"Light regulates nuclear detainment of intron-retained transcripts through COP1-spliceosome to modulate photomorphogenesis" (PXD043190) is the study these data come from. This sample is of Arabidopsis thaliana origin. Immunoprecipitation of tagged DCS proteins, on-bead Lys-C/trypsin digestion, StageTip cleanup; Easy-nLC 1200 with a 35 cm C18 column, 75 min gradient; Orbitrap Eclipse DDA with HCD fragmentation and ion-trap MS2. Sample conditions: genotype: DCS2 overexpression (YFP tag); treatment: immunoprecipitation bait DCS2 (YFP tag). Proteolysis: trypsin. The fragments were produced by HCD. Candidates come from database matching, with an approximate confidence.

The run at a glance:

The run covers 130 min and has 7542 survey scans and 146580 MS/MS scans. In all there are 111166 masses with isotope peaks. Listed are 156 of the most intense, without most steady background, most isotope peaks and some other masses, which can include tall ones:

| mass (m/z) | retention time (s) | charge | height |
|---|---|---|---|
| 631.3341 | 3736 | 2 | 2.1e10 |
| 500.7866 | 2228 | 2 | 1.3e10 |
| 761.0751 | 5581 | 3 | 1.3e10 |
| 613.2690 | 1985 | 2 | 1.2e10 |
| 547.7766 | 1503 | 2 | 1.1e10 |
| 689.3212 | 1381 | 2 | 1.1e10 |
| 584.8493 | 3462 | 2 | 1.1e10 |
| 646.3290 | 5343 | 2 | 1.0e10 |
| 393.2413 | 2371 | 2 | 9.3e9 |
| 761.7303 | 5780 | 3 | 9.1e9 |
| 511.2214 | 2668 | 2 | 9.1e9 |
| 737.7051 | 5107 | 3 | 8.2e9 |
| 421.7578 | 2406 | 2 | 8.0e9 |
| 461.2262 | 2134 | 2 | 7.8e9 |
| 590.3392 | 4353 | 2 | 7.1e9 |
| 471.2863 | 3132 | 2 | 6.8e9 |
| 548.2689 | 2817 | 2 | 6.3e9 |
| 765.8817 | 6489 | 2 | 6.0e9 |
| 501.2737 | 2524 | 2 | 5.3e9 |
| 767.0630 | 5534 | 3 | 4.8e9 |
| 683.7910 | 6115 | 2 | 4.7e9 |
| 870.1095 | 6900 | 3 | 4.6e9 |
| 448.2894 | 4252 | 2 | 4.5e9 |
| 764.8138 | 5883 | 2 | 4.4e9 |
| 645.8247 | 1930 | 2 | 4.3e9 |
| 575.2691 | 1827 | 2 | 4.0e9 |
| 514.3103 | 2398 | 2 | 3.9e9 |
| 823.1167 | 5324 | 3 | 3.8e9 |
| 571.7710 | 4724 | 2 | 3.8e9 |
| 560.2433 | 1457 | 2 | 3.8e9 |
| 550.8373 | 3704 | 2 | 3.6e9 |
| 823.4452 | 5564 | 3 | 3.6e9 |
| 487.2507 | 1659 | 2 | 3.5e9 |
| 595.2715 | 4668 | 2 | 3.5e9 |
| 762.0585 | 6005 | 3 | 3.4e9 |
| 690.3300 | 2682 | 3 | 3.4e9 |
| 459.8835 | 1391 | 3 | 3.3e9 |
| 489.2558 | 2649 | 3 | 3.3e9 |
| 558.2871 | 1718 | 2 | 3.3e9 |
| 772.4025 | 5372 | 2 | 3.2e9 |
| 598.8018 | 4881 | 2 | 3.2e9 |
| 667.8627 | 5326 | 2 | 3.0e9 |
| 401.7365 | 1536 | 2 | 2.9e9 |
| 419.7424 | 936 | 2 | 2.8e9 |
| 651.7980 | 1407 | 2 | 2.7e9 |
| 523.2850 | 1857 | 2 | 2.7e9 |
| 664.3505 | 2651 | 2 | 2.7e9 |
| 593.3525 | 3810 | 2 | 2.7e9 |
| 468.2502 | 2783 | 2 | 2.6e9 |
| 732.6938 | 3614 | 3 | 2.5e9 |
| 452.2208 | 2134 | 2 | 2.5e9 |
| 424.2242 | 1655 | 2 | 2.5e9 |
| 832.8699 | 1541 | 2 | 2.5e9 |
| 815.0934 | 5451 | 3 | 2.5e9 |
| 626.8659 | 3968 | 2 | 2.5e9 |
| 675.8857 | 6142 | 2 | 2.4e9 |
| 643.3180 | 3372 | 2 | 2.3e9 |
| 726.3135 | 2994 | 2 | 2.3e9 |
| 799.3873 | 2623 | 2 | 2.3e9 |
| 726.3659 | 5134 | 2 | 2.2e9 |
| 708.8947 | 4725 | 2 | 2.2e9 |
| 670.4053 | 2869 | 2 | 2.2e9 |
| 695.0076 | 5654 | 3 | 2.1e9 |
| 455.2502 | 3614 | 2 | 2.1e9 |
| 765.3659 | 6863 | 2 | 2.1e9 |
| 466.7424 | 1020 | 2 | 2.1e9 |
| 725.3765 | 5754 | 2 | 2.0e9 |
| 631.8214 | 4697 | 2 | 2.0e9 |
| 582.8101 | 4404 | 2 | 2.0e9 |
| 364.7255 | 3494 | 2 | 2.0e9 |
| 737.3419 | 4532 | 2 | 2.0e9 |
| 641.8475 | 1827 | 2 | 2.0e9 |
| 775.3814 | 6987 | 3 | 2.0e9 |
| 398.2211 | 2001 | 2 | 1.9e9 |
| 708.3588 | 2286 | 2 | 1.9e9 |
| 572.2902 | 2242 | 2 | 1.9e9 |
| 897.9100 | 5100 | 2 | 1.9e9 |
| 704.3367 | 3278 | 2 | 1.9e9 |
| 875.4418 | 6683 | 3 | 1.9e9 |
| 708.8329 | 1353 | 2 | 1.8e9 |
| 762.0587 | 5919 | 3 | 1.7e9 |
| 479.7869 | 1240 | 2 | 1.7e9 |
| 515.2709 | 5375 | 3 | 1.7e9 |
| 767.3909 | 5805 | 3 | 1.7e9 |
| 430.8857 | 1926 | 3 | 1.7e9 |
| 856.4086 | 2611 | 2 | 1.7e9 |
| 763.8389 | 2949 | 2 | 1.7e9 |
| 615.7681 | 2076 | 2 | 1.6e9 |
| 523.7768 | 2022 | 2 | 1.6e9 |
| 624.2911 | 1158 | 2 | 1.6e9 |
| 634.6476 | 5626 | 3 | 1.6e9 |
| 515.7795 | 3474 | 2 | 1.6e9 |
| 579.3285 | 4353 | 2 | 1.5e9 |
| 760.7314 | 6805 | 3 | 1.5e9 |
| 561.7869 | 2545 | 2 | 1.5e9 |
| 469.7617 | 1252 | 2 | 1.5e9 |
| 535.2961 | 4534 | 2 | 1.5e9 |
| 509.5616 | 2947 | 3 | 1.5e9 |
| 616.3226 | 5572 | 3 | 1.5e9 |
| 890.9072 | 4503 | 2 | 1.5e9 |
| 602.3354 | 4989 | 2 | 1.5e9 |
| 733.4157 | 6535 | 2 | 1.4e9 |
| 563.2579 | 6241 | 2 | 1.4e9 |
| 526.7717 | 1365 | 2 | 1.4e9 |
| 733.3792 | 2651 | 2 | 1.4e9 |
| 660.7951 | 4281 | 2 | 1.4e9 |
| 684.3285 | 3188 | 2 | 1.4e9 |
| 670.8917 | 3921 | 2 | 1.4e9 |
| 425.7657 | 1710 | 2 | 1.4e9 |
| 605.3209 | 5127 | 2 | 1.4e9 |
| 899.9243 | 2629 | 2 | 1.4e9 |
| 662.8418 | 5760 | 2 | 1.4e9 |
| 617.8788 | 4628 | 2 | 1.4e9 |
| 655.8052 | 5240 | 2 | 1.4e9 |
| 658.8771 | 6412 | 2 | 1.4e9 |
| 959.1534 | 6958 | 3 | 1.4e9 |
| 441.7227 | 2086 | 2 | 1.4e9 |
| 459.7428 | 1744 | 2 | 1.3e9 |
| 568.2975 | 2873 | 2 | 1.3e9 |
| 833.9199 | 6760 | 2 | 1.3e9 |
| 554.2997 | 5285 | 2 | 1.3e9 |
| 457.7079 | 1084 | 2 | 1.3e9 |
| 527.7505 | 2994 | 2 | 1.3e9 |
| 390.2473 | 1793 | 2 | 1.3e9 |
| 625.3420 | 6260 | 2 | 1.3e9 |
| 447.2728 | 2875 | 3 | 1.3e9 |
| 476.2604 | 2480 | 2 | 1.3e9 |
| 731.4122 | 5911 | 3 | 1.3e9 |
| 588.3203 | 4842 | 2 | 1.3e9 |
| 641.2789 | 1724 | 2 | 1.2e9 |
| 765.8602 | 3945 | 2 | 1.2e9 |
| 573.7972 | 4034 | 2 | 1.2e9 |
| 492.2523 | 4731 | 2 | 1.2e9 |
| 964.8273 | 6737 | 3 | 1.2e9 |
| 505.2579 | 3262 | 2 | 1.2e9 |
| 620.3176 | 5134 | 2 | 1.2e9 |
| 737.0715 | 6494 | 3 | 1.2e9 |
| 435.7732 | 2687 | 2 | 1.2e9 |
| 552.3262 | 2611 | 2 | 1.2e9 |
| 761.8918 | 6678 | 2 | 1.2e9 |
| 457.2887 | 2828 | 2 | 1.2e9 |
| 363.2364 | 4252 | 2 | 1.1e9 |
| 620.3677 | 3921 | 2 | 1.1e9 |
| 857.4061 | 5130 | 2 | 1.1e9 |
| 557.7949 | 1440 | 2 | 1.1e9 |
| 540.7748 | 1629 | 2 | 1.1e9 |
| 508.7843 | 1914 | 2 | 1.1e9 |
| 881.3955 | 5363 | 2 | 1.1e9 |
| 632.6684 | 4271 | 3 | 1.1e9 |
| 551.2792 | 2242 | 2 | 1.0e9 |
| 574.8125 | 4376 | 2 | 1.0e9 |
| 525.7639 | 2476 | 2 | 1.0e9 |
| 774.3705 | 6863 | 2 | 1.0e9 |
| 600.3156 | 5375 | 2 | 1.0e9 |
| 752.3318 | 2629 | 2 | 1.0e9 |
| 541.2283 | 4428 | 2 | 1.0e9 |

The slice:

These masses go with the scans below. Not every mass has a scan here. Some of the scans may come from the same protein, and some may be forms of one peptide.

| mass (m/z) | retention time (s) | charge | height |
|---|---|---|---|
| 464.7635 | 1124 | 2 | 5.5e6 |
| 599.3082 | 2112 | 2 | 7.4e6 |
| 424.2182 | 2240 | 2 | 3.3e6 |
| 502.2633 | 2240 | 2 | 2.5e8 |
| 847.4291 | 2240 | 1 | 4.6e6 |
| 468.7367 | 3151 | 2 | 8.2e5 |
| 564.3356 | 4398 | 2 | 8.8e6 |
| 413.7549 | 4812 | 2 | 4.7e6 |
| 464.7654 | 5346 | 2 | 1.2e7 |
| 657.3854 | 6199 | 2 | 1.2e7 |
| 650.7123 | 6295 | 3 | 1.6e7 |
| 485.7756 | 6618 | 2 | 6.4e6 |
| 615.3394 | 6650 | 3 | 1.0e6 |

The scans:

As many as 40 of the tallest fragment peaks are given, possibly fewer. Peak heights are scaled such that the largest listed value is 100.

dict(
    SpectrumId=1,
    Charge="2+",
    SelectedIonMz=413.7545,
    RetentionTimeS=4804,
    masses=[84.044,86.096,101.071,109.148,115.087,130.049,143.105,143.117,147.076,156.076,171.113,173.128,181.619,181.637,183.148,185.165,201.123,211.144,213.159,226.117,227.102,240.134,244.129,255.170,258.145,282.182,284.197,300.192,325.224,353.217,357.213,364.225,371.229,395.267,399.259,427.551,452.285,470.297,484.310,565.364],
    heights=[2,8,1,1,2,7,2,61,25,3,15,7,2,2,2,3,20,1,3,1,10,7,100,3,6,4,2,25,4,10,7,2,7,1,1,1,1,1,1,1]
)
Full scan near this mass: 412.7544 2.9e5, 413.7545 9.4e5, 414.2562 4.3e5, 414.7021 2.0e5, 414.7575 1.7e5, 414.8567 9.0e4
Ion assignments: [(84.044, "immonium Q-NH3"), (86.096, "immonium L/I"), (101.071, "immonium Q"), (130.049, "y1-NH3"), (143.117, "a2"), (147.076, "y1"), (171.113, "b2"), (173.128, "internal SL-CO"), (183.148, "internal LP-CO"), (185.165, "internal LV-CO"), (201.123, "internal SL"), (211.144, "internal LP"), (213.159, "internal LV"), (226.117, "y2-H2O"), (227.102, "y2-NH3"), (240.134, "b3-H2O"), (244.129, "y2"), (258.145, "b3"), (282.182, "internal VSL-H2O"), (300.192, "internal VSL"), (353.217, "b4-H2O"), (357.213, "y3"), (371.229, "b4"), (399.259, "internal VSLV"), (452.285, "b5-H2O"), (470.297, "b5")]
Top candidate: AVSLVLPQ (confident)
Protein: Glyceraldehyde-3-phosphate dehydrogenase GAPB, chloroplastic (GAPB, P25857)

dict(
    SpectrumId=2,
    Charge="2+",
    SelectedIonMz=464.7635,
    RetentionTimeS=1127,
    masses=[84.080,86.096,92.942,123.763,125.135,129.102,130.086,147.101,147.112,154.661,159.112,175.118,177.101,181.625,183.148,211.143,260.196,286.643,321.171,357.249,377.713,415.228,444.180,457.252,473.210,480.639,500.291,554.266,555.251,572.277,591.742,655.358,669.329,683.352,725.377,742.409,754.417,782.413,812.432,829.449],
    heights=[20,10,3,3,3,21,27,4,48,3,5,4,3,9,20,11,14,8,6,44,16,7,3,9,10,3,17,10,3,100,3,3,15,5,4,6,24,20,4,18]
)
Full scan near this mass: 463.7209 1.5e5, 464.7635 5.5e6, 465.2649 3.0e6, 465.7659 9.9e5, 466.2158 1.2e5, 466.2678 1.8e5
Ion assignments: [(84.080, "immonium K-NH3"), (86.096, "immonium L/I"), (129.102, "y1-H2O"), (130.086, "y1-NH3"), (147.112, "y1"), (159.112, "a2"), (183.148, "internal PL-CO"), (211.143, "internal PL"), (260.196, "y2"), (286.643, "b5++"), (357.249, "y3"), (415.228, "y7++"), (457.252, "b4"), (473.210, "internal SNRD"), (554.266, "b5-H2O"), (555.251, "b5-NH3"), (572.277, "b5"), (669.329, "b6"), (754.417, "a7"), (782.413, "b7"), (829.449, "y7")]
Top candidate: VSNRDPLK (confident)
Protein: Glyceraldehyde-3-phosphate dehydrogenase GAPB, chloroplastic (GAPB, P25857)

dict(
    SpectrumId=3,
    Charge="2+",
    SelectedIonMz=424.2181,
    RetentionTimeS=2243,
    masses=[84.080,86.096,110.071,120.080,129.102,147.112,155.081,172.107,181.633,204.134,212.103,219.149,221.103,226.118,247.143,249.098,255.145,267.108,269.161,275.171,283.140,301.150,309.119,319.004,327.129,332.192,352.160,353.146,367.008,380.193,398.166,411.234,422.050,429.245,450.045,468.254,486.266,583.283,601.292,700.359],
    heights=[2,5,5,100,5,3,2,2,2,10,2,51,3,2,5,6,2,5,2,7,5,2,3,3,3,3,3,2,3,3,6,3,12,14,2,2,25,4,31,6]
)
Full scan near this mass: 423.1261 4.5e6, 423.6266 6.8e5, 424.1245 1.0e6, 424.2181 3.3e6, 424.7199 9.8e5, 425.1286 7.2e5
Ion assignments: [(84.080, "immonium K-NH3"), (120.080, "immonium F"), (129.102, "y1-H2O"), (147.112, "y1"), (155.081, "internal GP"), (204.134, "y2"), (212.103, "internal GPG"), (219.149, "a2"), (226.118, "internal PGA"), (247.143, "b2"), (275.171, "y3"), (283.140, "internal GPGA"), (301.150, "y7++"), (327.129, "internal DGPG"), (332.192, "y4"), (429.245, "y5"), (486.266, "y6"), (583.283, "y7-H2O"), (601.292, "y7"), (700.359, "y8")]
Top candidate: FVDGPGAGK (confident)
Protein: Glyceraldehyde-3-phosphate dehydrogenase GAPB, chloroplastic (GAPB, P25857)

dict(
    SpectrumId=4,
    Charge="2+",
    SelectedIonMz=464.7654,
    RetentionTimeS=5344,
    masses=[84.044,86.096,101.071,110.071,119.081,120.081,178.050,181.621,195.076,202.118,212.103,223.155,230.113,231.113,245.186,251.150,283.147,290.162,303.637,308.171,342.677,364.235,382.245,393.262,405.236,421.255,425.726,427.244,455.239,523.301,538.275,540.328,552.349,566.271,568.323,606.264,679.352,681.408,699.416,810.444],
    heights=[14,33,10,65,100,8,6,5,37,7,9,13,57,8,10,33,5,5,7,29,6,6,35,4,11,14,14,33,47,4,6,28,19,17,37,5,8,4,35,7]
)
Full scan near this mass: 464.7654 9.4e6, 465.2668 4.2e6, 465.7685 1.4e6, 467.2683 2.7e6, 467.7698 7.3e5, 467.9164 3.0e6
Ion assignments: [(84.044, "immonium Q-NH3"), (86.096, "immonium L/I"), (101.071, "immonium Q"), (110.071, "immonium H"), (120.081, "immonium F"), (202.118, "a2"), (212.103, "b2-H2O"), (230.113, "b2"), (245.186, "y2"), (308.171, "internal GLH"), (342.677, "b6++"), (364.235, "y3-H2O"), (382.245, "y3"), (421.255, "internal GLHL"), (455.239, "internal FGLH"), (552.349, "y5"), (699.416, "y6"), (810.444, "y7-NH3")]
Top candidate: TQFGLHLL (fairly confident)
Protein: Rhodanese-like/PpiC domain-containing protein 12, chloroplastic (At5g19370, Q93WI0)

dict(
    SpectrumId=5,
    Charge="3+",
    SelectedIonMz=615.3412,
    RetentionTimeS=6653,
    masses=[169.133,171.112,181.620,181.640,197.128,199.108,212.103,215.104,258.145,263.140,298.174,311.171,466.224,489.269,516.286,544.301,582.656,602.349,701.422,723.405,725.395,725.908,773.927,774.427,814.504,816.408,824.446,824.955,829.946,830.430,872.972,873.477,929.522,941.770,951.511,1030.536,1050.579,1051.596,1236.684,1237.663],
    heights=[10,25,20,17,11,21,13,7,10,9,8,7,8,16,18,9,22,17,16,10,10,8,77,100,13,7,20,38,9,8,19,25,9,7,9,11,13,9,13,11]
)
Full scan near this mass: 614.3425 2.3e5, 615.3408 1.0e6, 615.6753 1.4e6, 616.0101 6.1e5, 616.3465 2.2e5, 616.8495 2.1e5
Ion assignments: [(169.133, "a2"), (197.128, "b2"), (258.145, "y2-H2O"), (298.174, "b3"), (311.171, "internal PNV"), (489.269, "y4"), (516.286, "y14+++"), (602.349, "y5"), (701.422, "y6"), (725.395, "y13++"), (773.927, "y14++"), (774.427, "y14++ M+1"), (814.504, "y7"), (824.446, "y15++"), (824.955, "y15++ M+1"), (872.972, "y16++"), (873.477, "y16++ M+1"), (951.511, "y8"), (1030.536, "b10"), (1050.579, "y9"), (1236.684, "y11")]
Top candidate: VPTPNVSVVDLVINVEK with a sodium ion in place of a proton (+21.982 Da); the site is not settled (fairly confident)
Protein: Glyceraldehyde-3-phosphate dehydrogenase GAPB, chloroplastic (GAPB, P25857)

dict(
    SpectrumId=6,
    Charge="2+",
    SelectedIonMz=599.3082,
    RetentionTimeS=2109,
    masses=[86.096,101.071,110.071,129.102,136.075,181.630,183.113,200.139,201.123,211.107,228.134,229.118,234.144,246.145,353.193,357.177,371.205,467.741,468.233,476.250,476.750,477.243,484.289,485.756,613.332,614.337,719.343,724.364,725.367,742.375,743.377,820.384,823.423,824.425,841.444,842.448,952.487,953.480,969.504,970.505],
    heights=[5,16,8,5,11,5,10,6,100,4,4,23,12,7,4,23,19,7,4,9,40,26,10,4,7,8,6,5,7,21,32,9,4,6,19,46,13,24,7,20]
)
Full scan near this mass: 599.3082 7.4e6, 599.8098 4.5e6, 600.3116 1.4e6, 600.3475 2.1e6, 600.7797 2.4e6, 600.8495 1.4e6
Ion assignments: [(86.096, "immonium L/I"), (101.071, "immonium Q"), (110.071, "immonium H"), (129.102, "y1-H2O"), (200.139, "internal QV-CO"), (201.123, "a2"), (211.107, "b2-H2O"), (228.134, "internal QV"), (229.118, "b2"), (234.144, "y2"), (353.193, "y3-H2O"), (357.177, "b3"), (371.205, "y3"), (476.250, "y8-H2O++"), (484.289, "y4"), (613.332, "y5"), (724.364, "y6-H2O"), (742.375, "y6"), (841.444, "y7"), (969.504, "y8")]
Top candidate: DIQVEELHSK (confident)
Protein: Rhodanese-like/PpiC domain-containing protein 12, chloroplastic (At5g19370, Q93WI0)

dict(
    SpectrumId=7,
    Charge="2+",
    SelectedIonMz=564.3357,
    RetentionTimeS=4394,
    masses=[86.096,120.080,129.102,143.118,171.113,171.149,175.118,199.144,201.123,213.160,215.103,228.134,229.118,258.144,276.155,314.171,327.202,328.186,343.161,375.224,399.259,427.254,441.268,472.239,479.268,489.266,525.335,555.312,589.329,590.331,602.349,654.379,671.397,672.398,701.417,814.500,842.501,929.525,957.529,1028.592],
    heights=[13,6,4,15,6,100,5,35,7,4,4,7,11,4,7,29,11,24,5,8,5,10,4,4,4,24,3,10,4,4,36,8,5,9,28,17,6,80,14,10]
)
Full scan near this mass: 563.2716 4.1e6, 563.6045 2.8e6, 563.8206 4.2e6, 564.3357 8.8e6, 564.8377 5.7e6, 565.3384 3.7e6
Relative to scan 5, this peptide measures about 716.34 Da lighter. The peaks in common include that scan's y4, y5, y6 and y7.
Ion assignments: [(86.096, "immonium L/I"), (129.102, "y1-H2O"), (171.149, "a2"), (199.144, "b2"), (201.123, "internal DL-CO"), (213.160, "internal LV"), (215.103, "internal VD"), (228.134, "internal IN"), (229.118, "internal DL"), (258.144, "y2-H2O"), (276.155, "y2"), (314.171, "b3"), (327.202, "internal VIN"), (328.186, "internal VDL"), (343.161, "internal NVE"), (375.224, "y3"), (399.259, "a4"), (427.254, "b4"), (441.268, "internal DLVI"), (472.239, "y4-NH3"), (489.266, "y4"), (602.349, "y5"), (701.417, "y6"), (814.500, "y7"), (929.525, "y8"), (1028.592, "y9")]
Top candidate: VVDLVINVEK (confident)
Protein: Glyceraldehyde-3-phosphate dehydrogenase GAPB, chloroplastic (GAPB, P25857)

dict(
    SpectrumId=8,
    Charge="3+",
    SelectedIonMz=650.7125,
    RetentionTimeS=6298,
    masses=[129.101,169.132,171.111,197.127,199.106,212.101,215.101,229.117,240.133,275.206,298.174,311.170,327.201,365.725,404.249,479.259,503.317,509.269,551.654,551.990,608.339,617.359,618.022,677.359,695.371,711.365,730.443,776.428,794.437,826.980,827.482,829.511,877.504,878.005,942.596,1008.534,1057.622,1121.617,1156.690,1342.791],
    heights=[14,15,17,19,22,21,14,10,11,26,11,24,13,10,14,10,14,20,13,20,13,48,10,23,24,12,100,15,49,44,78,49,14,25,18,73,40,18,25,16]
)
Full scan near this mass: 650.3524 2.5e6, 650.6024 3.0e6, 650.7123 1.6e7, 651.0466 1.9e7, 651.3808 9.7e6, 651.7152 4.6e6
Against scan 5, this peptide measures about 106.11 Da heavier. Shared peaks include that scan's b2 and b3. Moved by the same mass, divided by the ion's charge: scan 5's y8 to 1057.622 (y9 here), y9 to 1156.690 (y10 here), y11 to 1342.791 (y12 here), y14++ to 826.980 (y15++ here), y14+++ to 551.654 (y15+++ here).
Ion assignments: [(129.101, "y1-H2O"), (169.132, "a2"), (171.111, "internal PT-CO"), (197.127, "b2"), (199.106, "internal PT"), (212.101, "internal PN"), (215.101, "internal VD"), (229.117, "internal DL"), (275.206, "y2"), (298.174, "b3"), (311.170, "internal PNV"), (327.201, "internal VIN"), (365.725, "y6++"), (404.249, "y3"), (503.317, "y4"), (509.269, "b5"), (551.654, "y15+++"), (551.990, "y15+++ M+1"), (608.339, "b6"), (617.359, "y5"), (677.359, "b7-H2O"), (695.371, "b7"), (730.443, "y6"), (776.428, "b8-H2O"), (794.437, "b8"), (826.980, "y15++"), (827.482, "y15++ M+1"), (829.511, "y7"), (877.504, "y16++"), (878.005, "y16++ M+1"), (942.596, "y8"), (1008.534, "b10"), (1057.622, "y9"), (1121.617, "b11"), (1156.690, "y10"), (1342.791, "y12")]
Top candidate: VPTPNVSVVDLVINVEKK (leaning); or PVTPNVSVVDLVINVEKK (doubtful)
The peaks leave doubt about the order of one residue pair.
Protein: Glyceraldehyde-3-phosphate dehydrogenase GAPB, chloroplastic (GAPB, P25857), if the peptide is right

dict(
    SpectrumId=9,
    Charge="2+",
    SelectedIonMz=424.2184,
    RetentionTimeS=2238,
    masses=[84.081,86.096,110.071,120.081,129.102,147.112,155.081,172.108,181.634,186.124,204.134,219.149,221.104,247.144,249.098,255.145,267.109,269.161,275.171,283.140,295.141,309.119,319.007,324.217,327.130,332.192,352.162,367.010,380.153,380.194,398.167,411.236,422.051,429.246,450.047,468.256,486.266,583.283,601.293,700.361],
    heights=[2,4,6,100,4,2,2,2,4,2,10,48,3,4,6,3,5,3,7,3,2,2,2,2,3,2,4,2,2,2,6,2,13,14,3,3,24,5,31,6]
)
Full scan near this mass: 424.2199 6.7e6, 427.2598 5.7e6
Same precursor as scan 3 and at about the same time. The peaks in common include that scan's y1, y2, y3, y4, y5, y6, y7 and y8.
Ion assignments: [(84.081, "immonium K-NH3"), (120.081, "immonium F"), (129.102, "y1-H2O"), (147.112, "y1"), (155.081, "internal GP"), (186.124, "y2-H2O"), (204.134, "y2"), (219.149, "a2"), (247.144, "b2"), (275.171, "y3"), (283.140, "internal GPGA"), (327.130, "internal DGPG"), (332.192, "y4"), (429.246, "y5"), (486.266, "y6"), (583.283, "y7-H2O"), (601.293, "y7"), (700.361, "y8")]
Top candidate: FVDGPGAGK (confident)
Protein: Glyceraldehyde-3-phosphate dehydrogenase GAPB, chloroplastic (GAPB, P25857)

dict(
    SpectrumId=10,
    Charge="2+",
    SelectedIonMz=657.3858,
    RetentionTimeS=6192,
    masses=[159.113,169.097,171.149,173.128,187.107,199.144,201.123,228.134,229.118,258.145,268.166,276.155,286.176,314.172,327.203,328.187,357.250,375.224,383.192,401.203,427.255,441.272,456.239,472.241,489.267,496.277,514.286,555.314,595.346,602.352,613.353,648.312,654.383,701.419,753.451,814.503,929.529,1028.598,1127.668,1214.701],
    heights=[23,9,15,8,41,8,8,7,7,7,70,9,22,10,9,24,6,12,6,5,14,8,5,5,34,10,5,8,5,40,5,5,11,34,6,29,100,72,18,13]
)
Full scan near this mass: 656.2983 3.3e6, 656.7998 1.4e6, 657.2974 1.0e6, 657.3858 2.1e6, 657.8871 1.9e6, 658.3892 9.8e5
Against scan 7, the neutral mass is about 186.10 Da heavier. Shared peaks include scan 7's y2, y3, y4, y5, y6, y7, y8 and y9. Moved by the same mass: scan 7's b4 to 613.353 (b6 here).
Ion assignments: [(159.113, "a2"), (169.097, "b2-H2O"), (171.149, "internal VV-CO"), (187.107, "b2"), (199.144, "internal VV"), (201.123, "internal DL-CO"), (228.134, "internal IN"), (229.118, "internal DL"), (258.145, "y2-H2O"), (268.166, "b3-H2O"), (276.155, "y2"), (286.176, "b3"), (314.172, "internal VVD"), (327.203, "internal VIN"), (328.187, "internal VDL"), (375.224, "y3"), (401.203, "internal SVVD"), (427.255, "internal VVDL"), (441.272, "internal DLVI"), (472.241, "y4-NH3"), (489.267, "y4"), (595.346, "b6-H2O"), (602.352, "y5"), (613.353, "b6"), (701.419, "y6"), (814.503, "y7"), (929.529, "y8"), (1028.598, "y9"), (1127.668, "y10"), (1214.701, "y11")]
Top candidate: VSVVDLVINVEK (confident)
Protein: Glyceraldehyde-3-phosphate dehydrogenase GAPB, chloroplastic (GAPB, P25857)

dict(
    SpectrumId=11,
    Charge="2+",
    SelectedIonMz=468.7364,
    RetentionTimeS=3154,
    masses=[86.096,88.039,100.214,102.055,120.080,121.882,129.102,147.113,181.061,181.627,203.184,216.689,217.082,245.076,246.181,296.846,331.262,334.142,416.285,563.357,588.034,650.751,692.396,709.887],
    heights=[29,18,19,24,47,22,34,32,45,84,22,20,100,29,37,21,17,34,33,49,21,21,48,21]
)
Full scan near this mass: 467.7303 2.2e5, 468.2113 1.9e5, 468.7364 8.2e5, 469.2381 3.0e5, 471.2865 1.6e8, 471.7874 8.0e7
Ion assignments: [(86.096, "immonium L/I"), (88.039, "a1"), (102.055, "immonium E"), (120.080, "immonium F"), (129.102, "y1-H2O"), (147.113, "y1"), (217.082, "a2"), (245.076, "b2"), (246.181, "y2"), (334.142, "internal EFG"), (416.285, "y4"), (563.357, "y5"), (692.396, "y6")]
Top candidate: DEEFGIVK (fairly confident)
Protein: Glyceraldehyde-3-phosphate dehydrogenase GAPB, chloroplastic (GAPB, P25857)

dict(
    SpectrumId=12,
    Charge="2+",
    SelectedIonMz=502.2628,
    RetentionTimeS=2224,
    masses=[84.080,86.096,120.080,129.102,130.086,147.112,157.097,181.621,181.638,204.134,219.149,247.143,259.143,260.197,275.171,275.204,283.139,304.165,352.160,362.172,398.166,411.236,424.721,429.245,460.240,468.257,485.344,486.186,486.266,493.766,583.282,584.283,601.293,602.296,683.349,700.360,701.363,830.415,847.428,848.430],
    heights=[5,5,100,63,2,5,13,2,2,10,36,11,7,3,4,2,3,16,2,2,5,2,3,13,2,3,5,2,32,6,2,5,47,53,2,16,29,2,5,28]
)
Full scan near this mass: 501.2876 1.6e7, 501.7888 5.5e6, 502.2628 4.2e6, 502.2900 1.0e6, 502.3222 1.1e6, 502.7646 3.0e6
Against scan 9, this peptide measures about 156.09 Da heavier. The two peak together, so the shorter may have broken off the longer in the ion source. Shared peaks include that scan's y1, y2, y3, y5, y6, y7 and y8.
Ion assignments: [(84.080, "immonium K-NH3"), (120.080, "immonium F"), (129.102, "a2"), (130.086, "y1-NH3"), (147.112, "y1"), (157.097, "b2"), (204.134, "y2"), (219.149, "internal VF-CO"), (247.143, "internal VF"), (275.171, "y3"), (283.139, "internal GPGA"), (304.165, "b3"), (362.172, "internal FVD"), (429.245, "y5"), (486.266, "y6"), (583.282, "y7-H2O"), (601.293, "y7"), (700.360, "y8"), (847.428, "y9")]
Top candidate: GVFVDGPGAGK (confident)
Protein: Glyceraldehyde-3-phosphate dehydrogenase GAPB, chloroplastic (GAPB, P25857)

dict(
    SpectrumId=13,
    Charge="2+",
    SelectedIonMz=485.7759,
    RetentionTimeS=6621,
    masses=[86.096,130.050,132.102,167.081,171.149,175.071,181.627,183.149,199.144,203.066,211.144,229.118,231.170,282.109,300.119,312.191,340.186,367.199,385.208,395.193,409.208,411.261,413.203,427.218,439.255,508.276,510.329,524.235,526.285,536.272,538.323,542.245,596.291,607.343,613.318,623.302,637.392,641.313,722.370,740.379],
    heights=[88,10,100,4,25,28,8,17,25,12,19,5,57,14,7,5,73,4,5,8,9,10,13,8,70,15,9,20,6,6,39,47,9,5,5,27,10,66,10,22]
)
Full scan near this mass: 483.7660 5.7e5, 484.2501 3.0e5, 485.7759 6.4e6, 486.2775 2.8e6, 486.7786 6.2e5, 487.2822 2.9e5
Ion assignments: [(86.096, "immonium L/I"), (132.102, "y1"), (171.149, "internal VV-CO"), (175.071, "a2"), (183.149, "internal PL-CO"), (199.144, "internal VV"), (203.066, "b2"), (211.144, "internal PL"), (229.118, "internal EV"), (231.170, "y2"), (282.109, "b3-H2O"), (300.119, "b3"), (340.186, "internal PLE"), (385.208, "a4"), (395.193, "b4-H2O"), (413.203, "b4"), (427.218, "internal SPLE"), (439.255, "internal PLEV"), (524.235, "b5-H2O"), (538.323, "internal PLEVV"), (542.245, "b5"), (613.318, "a6"), (623.302, "b6-H2O"), (637.392, "internal PLEVVV"), (641.313, "b6"), (722.370, "b7-H2O"), (740.379, "b7")]
Top candidate: DSPLEVVVL (confident)
Protein: Glyceraldehyde-3-phosphate dehydrogenase GAPB, chloroplastic (GAPB, P25857)

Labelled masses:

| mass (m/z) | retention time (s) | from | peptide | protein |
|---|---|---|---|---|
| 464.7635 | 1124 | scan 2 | VSNRDPLK | GAPB |
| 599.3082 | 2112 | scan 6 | DIQVEELHSK | At5g19370 |
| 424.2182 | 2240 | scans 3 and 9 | FVDGPGAGK | GAPB |
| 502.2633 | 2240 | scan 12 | GVFVDGPGAGK | GAPB |
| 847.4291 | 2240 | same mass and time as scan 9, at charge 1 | FVDGPGAGK | GAPB |
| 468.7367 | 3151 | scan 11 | DEEFGIVK | GAPB |
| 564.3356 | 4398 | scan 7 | VVDLVINVEK | GAPB |
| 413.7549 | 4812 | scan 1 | AVSLVLPQ | GAPB |
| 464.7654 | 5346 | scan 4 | TQFGLHLL | At5g19370 |
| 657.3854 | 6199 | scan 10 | VSVVDLVINVEK | GAPB |
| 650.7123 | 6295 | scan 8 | VPTPNVSVVDLVINVEKK (uncertain) | GAPB, if the peptide is right |
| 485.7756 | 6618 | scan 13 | DSPLEVVVL | GAPB |
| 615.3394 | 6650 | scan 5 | VPTPNVSVVDLVINVEK with a sodium ion in place of a proton (+21.982 Da); the site is not settled | GAPB |

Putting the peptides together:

- Scans 1, 2, 3, 5, 7, 9, 10, 11, 12 and 13: 9 peptides of Glyceraldehyde-3-phosphate dehydrogenase GAPB, chloroplastic (GAPB, P25857). These scans cover residues 105-113, 157-164, 180-190, 248-255, 298-305 and 317-333 of its 447 residues. Scan 8 may belong here too.
- Scans 4 and 6: 2 peptides of Rhodanese-like/PpiC domain-containing protein 12, chloroplastic (At5g19370, Q93WI0). These scans cover residues 172-179 and 190-199 of its 299 residues.